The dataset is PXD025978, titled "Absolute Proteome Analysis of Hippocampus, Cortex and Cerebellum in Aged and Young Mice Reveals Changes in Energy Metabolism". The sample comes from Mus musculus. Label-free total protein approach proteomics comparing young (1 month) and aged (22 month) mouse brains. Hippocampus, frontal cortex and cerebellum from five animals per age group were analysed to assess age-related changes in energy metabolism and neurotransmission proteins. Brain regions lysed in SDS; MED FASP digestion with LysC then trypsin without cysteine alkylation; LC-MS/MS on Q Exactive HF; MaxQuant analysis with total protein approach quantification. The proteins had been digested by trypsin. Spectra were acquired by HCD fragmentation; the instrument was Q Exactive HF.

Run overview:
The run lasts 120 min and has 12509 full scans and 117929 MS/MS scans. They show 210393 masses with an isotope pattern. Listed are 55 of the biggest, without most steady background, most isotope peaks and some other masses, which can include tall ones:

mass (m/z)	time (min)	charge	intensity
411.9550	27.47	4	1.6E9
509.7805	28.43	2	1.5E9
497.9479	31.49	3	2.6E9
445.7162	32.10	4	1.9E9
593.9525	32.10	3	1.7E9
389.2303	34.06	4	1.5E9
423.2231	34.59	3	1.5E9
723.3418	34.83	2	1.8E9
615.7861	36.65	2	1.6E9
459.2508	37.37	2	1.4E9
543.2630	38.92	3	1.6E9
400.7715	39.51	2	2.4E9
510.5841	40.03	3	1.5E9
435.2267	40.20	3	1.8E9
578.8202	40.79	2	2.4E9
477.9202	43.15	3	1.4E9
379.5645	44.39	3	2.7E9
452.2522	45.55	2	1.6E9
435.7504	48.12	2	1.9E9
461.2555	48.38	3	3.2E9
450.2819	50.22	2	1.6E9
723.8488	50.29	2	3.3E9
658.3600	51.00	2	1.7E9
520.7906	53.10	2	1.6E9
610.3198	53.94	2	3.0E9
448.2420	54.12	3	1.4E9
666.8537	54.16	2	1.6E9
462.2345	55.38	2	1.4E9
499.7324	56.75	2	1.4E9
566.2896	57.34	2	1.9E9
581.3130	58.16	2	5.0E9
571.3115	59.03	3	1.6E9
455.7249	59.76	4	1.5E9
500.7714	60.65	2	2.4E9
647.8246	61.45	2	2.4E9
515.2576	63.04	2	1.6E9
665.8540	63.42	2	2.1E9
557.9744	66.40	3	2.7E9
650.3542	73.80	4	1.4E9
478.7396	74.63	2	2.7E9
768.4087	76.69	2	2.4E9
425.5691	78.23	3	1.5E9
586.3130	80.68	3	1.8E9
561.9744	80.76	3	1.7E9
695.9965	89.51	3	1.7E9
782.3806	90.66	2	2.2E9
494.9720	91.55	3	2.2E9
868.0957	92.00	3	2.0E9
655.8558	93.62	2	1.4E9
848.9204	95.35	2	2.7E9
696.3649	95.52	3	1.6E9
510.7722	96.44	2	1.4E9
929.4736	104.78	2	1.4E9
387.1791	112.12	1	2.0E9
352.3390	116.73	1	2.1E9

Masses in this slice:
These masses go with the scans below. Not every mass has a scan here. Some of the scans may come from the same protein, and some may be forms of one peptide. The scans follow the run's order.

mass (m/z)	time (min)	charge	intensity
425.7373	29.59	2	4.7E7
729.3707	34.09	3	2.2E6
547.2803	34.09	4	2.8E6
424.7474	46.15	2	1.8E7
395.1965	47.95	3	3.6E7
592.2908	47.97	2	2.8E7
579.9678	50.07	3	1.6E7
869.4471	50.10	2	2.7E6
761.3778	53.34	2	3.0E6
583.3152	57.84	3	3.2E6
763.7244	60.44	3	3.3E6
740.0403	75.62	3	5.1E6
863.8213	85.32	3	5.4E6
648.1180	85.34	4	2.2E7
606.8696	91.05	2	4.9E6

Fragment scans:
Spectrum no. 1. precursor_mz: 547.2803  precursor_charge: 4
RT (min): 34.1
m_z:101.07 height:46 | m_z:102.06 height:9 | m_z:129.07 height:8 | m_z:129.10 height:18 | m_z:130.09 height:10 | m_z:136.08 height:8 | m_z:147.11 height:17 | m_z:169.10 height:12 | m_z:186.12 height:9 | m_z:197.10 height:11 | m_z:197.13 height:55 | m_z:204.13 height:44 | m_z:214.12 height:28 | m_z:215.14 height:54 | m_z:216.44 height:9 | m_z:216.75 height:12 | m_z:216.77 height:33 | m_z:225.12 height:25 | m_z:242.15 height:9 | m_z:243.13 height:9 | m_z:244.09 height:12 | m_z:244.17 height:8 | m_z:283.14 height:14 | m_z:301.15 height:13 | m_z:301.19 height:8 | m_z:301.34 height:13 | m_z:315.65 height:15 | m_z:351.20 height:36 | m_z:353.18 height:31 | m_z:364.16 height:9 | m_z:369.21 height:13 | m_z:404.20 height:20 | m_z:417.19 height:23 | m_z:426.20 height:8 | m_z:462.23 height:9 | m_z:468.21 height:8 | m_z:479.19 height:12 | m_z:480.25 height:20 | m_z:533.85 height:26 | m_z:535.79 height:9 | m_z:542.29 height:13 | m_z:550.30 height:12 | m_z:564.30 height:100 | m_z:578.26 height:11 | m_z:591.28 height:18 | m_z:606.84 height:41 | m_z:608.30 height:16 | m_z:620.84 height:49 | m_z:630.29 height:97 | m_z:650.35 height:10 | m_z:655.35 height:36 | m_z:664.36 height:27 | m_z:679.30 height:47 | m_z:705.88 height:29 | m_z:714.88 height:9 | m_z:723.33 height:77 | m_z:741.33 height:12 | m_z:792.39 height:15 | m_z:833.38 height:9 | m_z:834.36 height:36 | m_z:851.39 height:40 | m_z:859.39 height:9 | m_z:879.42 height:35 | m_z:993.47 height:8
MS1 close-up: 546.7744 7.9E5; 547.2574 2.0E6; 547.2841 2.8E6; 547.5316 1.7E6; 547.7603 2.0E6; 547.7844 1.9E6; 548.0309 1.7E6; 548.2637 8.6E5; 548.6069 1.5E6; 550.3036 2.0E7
Interpretation: SRRPSVTQGTGLSTQPECGPK 0.99
Peak labels:
- 147.11: y1
- 244.17: y2
- 301.19: y3
- 404.20: y4
- 630.29: y6
- 315.65: y6^2
- 859.39: y8
- 535.79: b10^2
- 564.30: b11^2
- 620.84: b12^2
- 664.36: b13^2
- 714.88: b14^2
- 129.10: y1-18
- 130.09: y1-17
- 741.33: y7-17
- 655.35: b13-18^2
- 705.88: b14-18^2
- 101.07: immonium Q
- 102.06: immonium E
Probable co-eluting peptide: VNSITVDNCK (2+, m/z 546.77): b2 214.12, b3 301.15, y3 364.16, y4 479.19, y5 578.26, y6 679.30, y7 792.39, y8 879.42, y9 993.47

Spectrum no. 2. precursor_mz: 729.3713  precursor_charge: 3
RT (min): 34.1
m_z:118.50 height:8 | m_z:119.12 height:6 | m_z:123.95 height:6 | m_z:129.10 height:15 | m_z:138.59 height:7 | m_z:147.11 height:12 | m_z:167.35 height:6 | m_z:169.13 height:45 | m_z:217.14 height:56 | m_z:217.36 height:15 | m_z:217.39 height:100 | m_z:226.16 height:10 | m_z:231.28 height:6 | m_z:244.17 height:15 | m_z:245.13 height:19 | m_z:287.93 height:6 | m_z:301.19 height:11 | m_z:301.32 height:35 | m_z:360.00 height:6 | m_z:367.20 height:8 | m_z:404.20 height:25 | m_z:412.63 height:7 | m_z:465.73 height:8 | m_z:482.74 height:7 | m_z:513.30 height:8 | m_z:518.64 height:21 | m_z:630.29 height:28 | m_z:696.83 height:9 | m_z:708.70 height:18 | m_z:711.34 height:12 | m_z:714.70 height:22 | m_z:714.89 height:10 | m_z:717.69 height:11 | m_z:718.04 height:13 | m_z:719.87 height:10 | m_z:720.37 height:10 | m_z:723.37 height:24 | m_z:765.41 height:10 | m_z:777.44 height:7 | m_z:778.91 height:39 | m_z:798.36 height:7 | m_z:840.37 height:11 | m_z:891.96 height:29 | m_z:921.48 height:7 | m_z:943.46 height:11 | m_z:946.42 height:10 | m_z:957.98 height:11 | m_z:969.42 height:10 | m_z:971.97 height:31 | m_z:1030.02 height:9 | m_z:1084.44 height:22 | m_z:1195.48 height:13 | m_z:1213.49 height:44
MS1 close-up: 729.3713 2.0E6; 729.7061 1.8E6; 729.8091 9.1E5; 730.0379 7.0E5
The same neutral mass as scan 1, at another charge and at about the same time. Shared peaks include scan 1's y1, y2, y3, y4 and y6.
Interpretation: SRRPSVTQGTGLSTQPECGPK 0.90
Peak labels:
- 147.11: y1
- 244.17: y2
- 301.19: y3
- 404.20: y4
- 630.29: y6
- 778.91: b15^2
- 891.96: b17^2
- 943.46: b18^2
- 971.97: b19^2
- 129.10: y1-18
- 226.16: y2-18
- 723.37: precursor-18^3

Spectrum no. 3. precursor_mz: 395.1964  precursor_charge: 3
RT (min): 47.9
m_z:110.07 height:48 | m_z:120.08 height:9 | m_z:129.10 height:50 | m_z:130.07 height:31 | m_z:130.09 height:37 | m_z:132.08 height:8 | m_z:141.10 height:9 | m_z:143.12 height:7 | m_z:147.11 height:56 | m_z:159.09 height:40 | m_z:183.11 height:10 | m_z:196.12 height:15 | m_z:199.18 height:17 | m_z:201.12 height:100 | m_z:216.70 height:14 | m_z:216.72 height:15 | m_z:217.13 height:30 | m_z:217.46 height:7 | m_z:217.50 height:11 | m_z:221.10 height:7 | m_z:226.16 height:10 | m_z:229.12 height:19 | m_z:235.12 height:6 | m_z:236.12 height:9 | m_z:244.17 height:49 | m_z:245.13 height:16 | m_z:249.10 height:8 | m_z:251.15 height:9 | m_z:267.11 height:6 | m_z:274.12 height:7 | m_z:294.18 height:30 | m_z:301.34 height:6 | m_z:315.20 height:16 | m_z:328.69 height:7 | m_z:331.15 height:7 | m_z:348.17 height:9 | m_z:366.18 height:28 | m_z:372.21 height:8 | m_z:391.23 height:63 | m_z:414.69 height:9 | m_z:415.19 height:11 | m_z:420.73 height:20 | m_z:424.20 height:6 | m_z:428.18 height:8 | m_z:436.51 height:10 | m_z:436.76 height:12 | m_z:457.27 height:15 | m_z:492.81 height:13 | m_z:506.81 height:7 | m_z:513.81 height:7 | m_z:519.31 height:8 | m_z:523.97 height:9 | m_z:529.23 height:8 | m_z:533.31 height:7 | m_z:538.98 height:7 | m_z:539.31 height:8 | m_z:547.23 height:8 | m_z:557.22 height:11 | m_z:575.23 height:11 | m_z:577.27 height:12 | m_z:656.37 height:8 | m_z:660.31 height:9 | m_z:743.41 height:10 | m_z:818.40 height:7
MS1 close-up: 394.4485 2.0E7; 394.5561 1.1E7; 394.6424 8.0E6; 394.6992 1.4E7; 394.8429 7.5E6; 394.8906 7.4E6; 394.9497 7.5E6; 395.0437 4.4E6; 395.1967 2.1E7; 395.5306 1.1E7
Interpretation: DLHPNTDPFK 0.99
Peak labels:
- 147.11: y1
- 294.18: y2
- 391.23: y3
- 196.12: y3^2
- 818.40: y7
- 229.12: b2
- 366.18: b3
- 577.27: b5
- 129.10: y1-18
- 130.09: y1-17
- 348.17: b3-18
- 660.31: b6-18
- 201.12: a2
- 217.13: internal PF-28
- 235.12: internal HP
- 245.13: internal PF
- 251.15: internal LH
- 428.18: internal PNTD
- 110.07: immonium H
- 120.08: immonium F

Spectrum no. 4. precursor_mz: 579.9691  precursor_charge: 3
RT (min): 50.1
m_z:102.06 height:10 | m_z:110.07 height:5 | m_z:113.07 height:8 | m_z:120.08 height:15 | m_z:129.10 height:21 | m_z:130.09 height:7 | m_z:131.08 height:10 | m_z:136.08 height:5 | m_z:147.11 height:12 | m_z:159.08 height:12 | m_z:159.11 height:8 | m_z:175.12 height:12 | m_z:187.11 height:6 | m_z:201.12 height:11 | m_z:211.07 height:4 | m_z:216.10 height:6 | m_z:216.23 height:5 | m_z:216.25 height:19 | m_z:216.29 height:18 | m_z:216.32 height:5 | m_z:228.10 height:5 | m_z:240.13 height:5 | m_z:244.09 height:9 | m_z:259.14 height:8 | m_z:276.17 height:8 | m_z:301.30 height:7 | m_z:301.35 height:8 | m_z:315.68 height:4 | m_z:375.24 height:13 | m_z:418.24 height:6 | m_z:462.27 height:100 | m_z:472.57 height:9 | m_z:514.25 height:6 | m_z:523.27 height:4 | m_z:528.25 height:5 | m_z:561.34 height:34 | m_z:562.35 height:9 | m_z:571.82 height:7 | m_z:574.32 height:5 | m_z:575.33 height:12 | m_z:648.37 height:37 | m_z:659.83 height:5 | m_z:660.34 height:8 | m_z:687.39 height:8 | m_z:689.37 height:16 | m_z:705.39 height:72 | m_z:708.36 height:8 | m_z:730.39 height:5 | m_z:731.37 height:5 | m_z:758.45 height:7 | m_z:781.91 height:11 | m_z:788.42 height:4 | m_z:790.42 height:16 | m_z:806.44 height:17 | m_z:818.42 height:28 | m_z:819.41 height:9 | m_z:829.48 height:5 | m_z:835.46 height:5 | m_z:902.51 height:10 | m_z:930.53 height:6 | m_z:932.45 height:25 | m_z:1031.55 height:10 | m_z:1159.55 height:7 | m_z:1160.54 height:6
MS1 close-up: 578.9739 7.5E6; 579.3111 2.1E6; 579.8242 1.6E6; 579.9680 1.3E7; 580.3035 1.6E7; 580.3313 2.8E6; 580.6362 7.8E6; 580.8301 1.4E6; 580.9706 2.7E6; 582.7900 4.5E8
Interpretation: GTFRINENTGSVSVTR 0.99
Peak labels:
- 175.12: y1
- 276.17: y2
- 375.24: y3
- 462.27: y4
- 561.34: y5
- 648.37: y6
- 705.39: y7
- 806.44: y8
- 790.42: y14^2
- 159.08: b2
- 575.33: b5
- 689.37: b6
- 818.42: b7
- 932.45: b8
- 259.14: y2-17
- 315.68: y6-18^2
- 788.42: y8-18
- 708.36: y13-17^2
- 781.91: y14-17^2
- 1159.55: b11-18
- 1160.54: b11-17
- 131.08: a2
- 159.11: internal SV-28
- 187.11: internal SV
- 201.12: internal VT
- 216.10: internal NT
- 244.09: internal NE
- 102.06: immonium E
- 120.08: immonium F

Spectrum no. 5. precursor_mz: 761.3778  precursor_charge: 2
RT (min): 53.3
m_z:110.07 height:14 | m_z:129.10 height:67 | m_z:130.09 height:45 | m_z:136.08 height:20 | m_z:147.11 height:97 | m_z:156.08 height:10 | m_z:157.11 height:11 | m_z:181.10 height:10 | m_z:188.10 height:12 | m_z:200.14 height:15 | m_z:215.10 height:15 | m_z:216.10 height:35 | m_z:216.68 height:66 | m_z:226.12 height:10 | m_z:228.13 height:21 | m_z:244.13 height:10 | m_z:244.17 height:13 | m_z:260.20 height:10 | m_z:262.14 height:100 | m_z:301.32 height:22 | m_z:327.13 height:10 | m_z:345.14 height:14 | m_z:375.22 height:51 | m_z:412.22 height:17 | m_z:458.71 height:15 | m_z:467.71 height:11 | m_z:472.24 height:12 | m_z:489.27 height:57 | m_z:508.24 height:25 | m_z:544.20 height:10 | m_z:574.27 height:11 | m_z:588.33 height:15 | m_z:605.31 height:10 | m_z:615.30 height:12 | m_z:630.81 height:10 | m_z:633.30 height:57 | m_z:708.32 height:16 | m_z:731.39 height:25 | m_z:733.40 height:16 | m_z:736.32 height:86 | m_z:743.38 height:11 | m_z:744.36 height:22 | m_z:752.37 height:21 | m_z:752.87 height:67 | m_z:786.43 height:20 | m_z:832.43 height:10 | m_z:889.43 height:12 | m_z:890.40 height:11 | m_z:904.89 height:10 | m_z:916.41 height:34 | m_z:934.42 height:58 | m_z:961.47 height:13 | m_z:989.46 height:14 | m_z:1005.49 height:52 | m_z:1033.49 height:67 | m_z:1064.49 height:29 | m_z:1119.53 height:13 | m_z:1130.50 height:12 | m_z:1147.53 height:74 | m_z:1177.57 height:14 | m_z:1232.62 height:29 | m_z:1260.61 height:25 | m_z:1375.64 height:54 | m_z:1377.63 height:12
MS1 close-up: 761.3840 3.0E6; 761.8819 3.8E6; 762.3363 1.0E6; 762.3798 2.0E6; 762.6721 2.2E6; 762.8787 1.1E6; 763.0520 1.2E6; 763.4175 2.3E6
Interpretation: RNQSFCPTVNLDK 0.99
Peak labels:
- 147.11: y1
- 262.14: y2
- 375.22: y3
- 489.27: y4
- 588.33: y5
- 786.43: y7
- 889.43: y8
- 633.30: b5
- 736.32: b6
- 934.42: b8
- 467.71: b8^2
- 1033.49: b9
- 1147.53: b10
- 574.27: b10^2
- 1260.61: b11
- 630.81: b11^2
- 1375.64: b12
- 129.10: y1-18
- 130.09: y1-17
- 244.13: y2-18
- 472.24: y4-17
- 615.30: b5-18
- 916.41: b8-18
- 458.71: b8-18^2
- 508.24: b9-18^2
- 1130.50: b10-17
- 708.32: a6
- 1005.49: a9
- 1232.62: a11
- 752.37: precursor-18^2
- 752.87: precursor-17^2
- 200.14: internal NL-28
- 228.13: internal NL
- 412.22: internal PTVN
Probable co-eluting peptide: NTELCETPATSDIK (2+, m/z 761.36): b2 216.10, y2 260.20, b3 345.14, y7 731.39, y8 832.43, y10 1064.49, y11 1177.57

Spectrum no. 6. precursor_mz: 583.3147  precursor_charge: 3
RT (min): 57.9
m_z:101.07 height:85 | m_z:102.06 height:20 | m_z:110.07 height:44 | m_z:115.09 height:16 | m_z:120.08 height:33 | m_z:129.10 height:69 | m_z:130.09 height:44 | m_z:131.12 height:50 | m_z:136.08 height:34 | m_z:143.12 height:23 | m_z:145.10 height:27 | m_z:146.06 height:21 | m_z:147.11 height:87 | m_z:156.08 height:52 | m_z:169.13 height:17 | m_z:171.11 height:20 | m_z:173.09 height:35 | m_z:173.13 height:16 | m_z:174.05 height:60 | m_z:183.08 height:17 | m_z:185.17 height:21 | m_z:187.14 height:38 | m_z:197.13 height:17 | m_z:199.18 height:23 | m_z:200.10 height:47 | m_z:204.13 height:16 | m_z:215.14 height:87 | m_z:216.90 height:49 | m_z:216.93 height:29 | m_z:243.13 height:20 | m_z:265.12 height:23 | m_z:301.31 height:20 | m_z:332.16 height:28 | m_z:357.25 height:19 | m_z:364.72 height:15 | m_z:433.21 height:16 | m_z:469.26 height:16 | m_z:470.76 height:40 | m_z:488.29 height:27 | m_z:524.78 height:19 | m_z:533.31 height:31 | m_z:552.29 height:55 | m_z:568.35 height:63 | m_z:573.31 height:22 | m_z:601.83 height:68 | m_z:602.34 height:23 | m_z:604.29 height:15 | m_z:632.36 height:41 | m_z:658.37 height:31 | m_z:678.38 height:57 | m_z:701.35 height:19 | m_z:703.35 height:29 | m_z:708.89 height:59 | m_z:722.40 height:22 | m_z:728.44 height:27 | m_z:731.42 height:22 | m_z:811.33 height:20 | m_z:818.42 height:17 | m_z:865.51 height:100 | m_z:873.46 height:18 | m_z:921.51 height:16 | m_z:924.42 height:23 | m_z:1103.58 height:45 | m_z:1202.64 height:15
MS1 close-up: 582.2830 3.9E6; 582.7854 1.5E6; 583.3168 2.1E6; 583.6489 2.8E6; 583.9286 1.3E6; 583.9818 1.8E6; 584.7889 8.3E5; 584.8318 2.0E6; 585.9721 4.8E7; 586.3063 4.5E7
Interpretation: LW(diox)TLVSEQTRVNAAK 0.40
Peak labels:
- 147.11: y1
- 145.10: y3^2
- 1103.58: y10
- 552.29: y10^2
- 1202.64: y11
- 601.83: y11^2
- 658.37: y12^2
- 708.89: y13^2
- 332.16: b2
- 433.21: b3
- 129.10: y1-18
- 130.09: y1-17
- 101.07: immonium Q
- 102.06: immonium E

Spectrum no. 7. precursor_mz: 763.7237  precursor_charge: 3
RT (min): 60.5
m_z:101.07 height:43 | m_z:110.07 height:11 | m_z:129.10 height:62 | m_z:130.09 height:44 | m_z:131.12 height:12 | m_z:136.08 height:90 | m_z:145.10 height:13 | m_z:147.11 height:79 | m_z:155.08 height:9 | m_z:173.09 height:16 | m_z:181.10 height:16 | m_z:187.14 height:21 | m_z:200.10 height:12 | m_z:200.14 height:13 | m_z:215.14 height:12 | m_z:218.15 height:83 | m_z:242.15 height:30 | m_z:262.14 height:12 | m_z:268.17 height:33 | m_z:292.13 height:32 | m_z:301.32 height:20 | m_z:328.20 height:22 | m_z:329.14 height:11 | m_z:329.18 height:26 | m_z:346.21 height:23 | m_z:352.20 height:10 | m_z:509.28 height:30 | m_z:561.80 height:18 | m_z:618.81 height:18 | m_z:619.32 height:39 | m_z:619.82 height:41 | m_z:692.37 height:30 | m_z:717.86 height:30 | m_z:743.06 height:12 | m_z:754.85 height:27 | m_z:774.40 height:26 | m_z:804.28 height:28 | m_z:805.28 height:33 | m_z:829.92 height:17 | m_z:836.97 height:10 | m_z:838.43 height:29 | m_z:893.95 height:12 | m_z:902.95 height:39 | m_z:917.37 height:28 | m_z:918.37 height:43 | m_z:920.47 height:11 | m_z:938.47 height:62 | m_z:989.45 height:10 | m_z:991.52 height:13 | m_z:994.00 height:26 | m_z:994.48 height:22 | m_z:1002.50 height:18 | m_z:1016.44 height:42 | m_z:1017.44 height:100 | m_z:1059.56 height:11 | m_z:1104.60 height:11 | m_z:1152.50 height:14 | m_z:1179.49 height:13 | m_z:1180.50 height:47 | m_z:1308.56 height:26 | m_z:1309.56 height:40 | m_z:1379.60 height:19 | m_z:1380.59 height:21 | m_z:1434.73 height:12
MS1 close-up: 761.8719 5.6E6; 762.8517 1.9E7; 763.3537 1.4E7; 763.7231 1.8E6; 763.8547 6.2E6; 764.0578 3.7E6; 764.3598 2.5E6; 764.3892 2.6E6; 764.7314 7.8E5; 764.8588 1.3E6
Interpretation: ATLQAEQLSNELATERSTAQK 0.75; alternatively ATLQAEQLSNELATERSTQAK 0.15
Peak labels for the leading candidate:
- 147.11: y1
- 346.21: y3
- 991.52: y9
- 1104.60: y10
- 717.86: y13^2
- 774.40: y14^2
- 838.43: y15^2
- 902.95: y16^2
- 938.47: y17^2
- 1002.50: y18^2
- 173.09: b2
- 129.10: y1-18
- 130.09: y1-17
- 328.20: y3-18
- 329.18: y3-17
- 829.92: y15-17^2
- 893.95: y16-18^2
- 994.00: y18-17^2
- 155.08: b2-18
- 268.17: b3-18
- 145.10: a2
- 329.14: internal QAE
- 101.07: immonium Q

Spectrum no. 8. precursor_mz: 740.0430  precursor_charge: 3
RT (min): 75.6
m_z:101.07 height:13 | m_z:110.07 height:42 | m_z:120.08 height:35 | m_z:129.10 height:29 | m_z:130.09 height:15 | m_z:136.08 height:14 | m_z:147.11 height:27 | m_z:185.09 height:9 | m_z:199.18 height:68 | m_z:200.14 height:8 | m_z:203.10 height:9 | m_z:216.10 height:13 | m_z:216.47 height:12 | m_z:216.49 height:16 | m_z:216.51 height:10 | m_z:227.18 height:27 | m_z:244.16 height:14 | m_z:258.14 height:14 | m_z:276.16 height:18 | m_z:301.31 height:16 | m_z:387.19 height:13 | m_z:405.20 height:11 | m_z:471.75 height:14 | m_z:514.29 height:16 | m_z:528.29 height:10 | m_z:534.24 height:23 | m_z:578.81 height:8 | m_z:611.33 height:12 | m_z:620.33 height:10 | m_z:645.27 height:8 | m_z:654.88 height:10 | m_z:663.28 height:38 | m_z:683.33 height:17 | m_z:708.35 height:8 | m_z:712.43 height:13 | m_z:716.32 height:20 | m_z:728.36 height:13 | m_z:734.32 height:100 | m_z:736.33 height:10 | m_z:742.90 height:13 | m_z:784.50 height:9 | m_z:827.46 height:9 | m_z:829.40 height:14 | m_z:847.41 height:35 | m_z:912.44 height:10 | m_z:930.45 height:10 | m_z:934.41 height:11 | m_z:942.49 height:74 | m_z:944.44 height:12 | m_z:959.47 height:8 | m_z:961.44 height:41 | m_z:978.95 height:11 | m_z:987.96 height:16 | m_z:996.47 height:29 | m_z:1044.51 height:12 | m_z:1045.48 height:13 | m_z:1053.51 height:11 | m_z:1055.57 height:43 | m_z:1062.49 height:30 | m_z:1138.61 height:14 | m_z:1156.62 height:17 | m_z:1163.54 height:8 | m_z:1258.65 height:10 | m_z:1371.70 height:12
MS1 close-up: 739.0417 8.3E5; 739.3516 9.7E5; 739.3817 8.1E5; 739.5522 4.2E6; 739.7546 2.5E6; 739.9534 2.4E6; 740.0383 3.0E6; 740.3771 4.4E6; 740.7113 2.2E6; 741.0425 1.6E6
Interpretation: LLEERVSDLTTNLAEEEEK 0.99
Peak labels:
- 147.11: y1
- 276.16: y2
- 405.20: y3
- 203.10: y3^2
- 534.24: y4
- 663.28: y5
- 734.32: y6
- 847.41: y7
- 961.44: y8
- 1062.49: y9
- 1163.54: y10
- 996.47: y17^2
- 227.18: b2
- 827.46: b7
- 942.49: b8
- 471.75: b8^2
- 1055.57: b9
- 528.29: b9^2
- 1156.62: b10
- 578.81: b10^2
- 1371.70: b12
- 742.90: b13^2
- 129.10: y1-18
- 130.09: y1-17
- 258.14: y2-18
- 387.19: y3-18
- 645.27: y5-18
- 716.32: y6-18
- 829.40: y7-18
- 1045.48: y9-17
- 987.96: y17-17^2
- 1044.51: y18-17^2
- 1138.61: b10-18
- 620.33: b11-18^2
- 199.18: a2
- 216.10: internal TN

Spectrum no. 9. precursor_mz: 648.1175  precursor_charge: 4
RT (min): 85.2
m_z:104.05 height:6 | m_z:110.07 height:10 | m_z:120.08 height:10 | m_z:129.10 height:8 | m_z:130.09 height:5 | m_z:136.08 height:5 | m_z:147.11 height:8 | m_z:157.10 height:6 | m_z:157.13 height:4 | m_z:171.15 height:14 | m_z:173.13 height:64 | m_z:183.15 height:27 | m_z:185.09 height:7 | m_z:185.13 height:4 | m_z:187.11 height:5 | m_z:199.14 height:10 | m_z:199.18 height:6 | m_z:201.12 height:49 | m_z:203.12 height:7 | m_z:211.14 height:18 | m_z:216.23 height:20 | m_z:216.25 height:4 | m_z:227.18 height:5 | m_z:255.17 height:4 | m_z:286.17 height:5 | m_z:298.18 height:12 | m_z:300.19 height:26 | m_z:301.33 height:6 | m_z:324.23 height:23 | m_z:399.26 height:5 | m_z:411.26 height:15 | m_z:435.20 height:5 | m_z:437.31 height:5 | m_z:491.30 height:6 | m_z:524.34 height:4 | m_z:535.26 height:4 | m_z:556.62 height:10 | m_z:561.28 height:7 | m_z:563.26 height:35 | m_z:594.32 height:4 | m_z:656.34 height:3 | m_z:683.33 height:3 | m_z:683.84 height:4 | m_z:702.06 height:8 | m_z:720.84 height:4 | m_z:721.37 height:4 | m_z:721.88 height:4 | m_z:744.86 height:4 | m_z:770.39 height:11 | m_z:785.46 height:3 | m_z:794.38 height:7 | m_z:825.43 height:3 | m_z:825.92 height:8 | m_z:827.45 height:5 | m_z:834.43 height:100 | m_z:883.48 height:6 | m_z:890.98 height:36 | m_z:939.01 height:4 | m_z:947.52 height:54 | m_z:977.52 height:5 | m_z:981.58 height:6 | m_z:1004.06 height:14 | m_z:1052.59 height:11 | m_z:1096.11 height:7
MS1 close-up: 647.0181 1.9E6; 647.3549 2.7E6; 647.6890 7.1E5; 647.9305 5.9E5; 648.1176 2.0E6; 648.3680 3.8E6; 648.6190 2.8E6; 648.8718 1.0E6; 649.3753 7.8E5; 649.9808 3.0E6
Interpretation: SIVVSPILIPENQRQPFPRDVGK 0.90
Peak labels:
- 147.11: y1
- 834.43: y14^2
- 556.62: y14^3
- 890.98: y15^2
- 594.32: y15^3
- 947.52: y16^2
- 1004.06: y17^2
- 1052.59: y18^2
- 702.06: y18^3
- 1096.11: y19^2
- 201.12: b2
- 300.19: b3
- 399.26: b4
- 129.10: y1-18
- 130.09: y1-17
- 187.11: y2-17
- 286.17: y3-17
- 825.43: y14-18^2
- 825.92: y14-17^2
- 939.01: y16-17^2
- 173.13: a2
- 157.10: internal VG
- 171.15: internal VV-28
- 183.15: internal PI-28
- 185.09: internal SP
- 199.14: internal VV
- 199.18: internal IL-28
- 211.14: internal PI
- 227.18: internal IL
- 298.18: internal SPI
- 324.23: internal PIL
- 411.26: internal SPIL
- 437.31: internal PILI
- 120.08: immonium F

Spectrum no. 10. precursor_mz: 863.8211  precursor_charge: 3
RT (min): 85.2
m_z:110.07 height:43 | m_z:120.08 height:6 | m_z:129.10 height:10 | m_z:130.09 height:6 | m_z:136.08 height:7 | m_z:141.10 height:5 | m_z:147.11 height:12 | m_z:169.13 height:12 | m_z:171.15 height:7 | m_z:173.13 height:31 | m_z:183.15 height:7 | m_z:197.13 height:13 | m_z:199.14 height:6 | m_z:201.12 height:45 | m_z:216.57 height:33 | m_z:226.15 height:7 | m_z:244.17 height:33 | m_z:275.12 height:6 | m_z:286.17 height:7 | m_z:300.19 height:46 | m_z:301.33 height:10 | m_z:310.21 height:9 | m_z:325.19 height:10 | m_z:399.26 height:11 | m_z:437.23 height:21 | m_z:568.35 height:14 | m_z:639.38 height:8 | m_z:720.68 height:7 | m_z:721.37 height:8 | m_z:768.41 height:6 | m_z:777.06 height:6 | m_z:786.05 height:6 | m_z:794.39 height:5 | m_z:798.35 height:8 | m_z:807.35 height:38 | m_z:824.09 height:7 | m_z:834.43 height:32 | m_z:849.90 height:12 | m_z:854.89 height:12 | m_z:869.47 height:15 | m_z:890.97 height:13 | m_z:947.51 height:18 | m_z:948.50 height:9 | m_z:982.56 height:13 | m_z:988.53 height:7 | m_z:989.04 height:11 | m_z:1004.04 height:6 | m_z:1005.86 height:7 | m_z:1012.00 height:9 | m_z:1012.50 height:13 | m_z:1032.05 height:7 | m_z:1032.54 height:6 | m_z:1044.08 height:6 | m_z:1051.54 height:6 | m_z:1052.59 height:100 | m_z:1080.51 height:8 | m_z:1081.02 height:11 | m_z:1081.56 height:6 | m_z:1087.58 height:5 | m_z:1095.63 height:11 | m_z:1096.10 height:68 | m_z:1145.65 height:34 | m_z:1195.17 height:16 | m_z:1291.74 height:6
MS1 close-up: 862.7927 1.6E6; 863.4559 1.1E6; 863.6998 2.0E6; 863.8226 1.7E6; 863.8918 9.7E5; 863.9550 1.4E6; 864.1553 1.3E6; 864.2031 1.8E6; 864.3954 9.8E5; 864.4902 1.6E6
The same neutral mass as scan 9, in a different charge state and at about the same time. Shared peaks include scan 9's b3, b4, y1, y14^2, y15^2, y16^2, y18^2 and y19^2.
Interpretation: SIVVSPILIPENQRQPFPRDVGK 0.90
Peak labels:
- 147.11: y1
- 834.43: y14^2
- 890.97: y15^2
- 947.51: y16^2
- 1052.59: y18^2
- 1096.10: y19^2
- 1145.65: y20^2
- 1195.17: y21^2
- 201.12: b2
- 300.19: b3
- 399.26: b4
- 129.10: y1-18
- 130.09: y1-17
- 286.17: y3-17
- 1044.08: y18-17^2
- 1087.58: y19-17^2
- 173.13: a2
- 171.15: internal VV-28
- 199.14: internal VV
- 120.08: immonium F
Probable co-eluting peptide: IWHHTFYNELRVAPEEHPVLLTEAPLNPK (4+, m/z 863.45): y2 244.17, b3 437.23, y5 568.35, y6 639.38, y8 869.47, y9 982.56

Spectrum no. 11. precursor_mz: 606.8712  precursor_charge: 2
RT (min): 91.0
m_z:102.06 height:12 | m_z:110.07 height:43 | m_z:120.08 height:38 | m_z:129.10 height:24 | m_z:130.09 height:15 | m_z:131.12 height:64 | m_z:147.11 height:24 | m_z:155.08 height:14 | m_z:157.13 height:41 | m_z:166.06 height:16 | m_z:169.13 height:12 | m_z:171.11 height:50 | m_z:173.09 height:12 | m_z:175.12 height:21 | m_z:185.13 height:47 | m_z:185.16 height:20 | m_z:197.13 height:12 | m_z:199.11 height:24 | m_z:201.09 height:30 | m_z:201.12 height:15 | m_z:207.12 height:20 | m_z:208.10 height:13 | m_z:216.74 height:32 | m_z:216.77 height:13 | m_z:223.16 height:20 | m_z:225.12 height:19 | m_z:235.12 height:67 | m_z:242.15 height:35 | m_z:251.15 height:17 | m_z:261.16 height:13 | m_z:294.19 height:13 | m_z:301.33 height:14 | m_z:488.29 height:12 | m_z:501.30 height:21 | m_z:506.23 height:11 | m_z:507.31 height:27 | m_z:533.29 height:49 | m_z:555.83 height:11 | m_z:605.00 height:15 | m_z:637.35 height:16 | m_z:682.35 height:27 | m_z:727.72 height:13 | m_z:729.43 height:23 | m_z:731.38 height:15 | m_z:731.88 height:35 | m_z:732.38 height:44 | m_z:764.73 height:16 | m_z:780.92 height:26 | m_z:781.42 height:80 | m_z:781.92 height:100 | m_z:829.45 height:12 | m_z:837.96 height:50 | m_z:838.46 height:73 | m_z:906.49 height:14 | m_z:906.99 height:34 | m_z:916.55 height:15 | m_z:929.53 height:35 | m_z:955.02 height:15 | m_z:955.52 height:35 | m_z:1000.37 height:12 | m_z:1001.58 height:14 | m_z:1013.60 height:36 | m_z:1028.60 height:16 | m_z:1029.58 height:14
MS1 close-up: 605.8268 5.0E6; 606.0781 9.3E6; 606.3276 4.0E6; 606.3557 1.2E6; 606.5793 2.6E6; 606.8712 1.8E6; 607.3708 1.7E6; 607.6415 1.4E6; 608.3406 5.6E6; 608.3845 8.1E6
Interpretation: ALVSLLQNLNK 0.85
Peak labels:
- 147.11: y1
- 261.16: y2
- 488.29: y4
- 729.43: y6
- 929.53: y8
- 185.13: b2
- 129.10: y1-18
- 130.09: y1-17
- 157.13: a2

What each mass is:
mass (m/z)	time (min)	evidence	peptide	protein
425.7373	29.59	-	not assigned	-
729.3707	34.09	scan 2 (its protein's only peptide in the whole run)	SRRPSVTQGTGLSTQPECGPK	Gba2 (rests on one peptide)
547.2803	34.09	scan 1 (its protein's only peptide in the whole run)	SRRPSVTQGTGLSTQPECGPK	Gba2 (rests on one peptide)
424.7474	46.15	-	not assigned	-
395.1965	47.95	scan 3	DLHPNTDPFK	Cdh13
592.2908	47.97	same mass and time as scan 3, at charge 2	DLHPNTDPFK	Cdh13
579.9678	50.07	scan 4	GTFRINENTGSVSVTR	Cdh13
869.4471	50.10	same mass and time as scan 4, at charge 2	GTFRINENTGSVSVTR	Cdh13
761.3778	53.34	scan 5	RNQSFCPTVNLDK	Rpl27a
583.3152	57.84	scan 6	LW(diox)TLVSEQTRVNAAK (only a guess)	Rpl27a, if the peptide is right
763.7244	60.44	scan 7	ATLQAEQLSNELATERSTAQK (uncertain)	Myh11, if the peptide is right
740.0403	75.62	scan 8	LLEERVSDLTTNLAEEEEK	Myh11
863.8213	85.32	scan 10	SIVVSPILIPENQRQPFPRDVGK	Cdh13
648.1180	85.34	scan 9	SIVVSPILIPENQRQPFPRDVGK	Cdh13
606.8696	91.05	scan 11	ALVSLLQNLNK	Cdh13

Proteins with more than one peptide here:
- Scans 3, 4, 9, 10 and 11: 4 peptides of Cadherin-13 (Cdh13, Q9WTR5). These scans cover residues 139-161, 186-201, 610-619 and 642-652 of its 714 residues.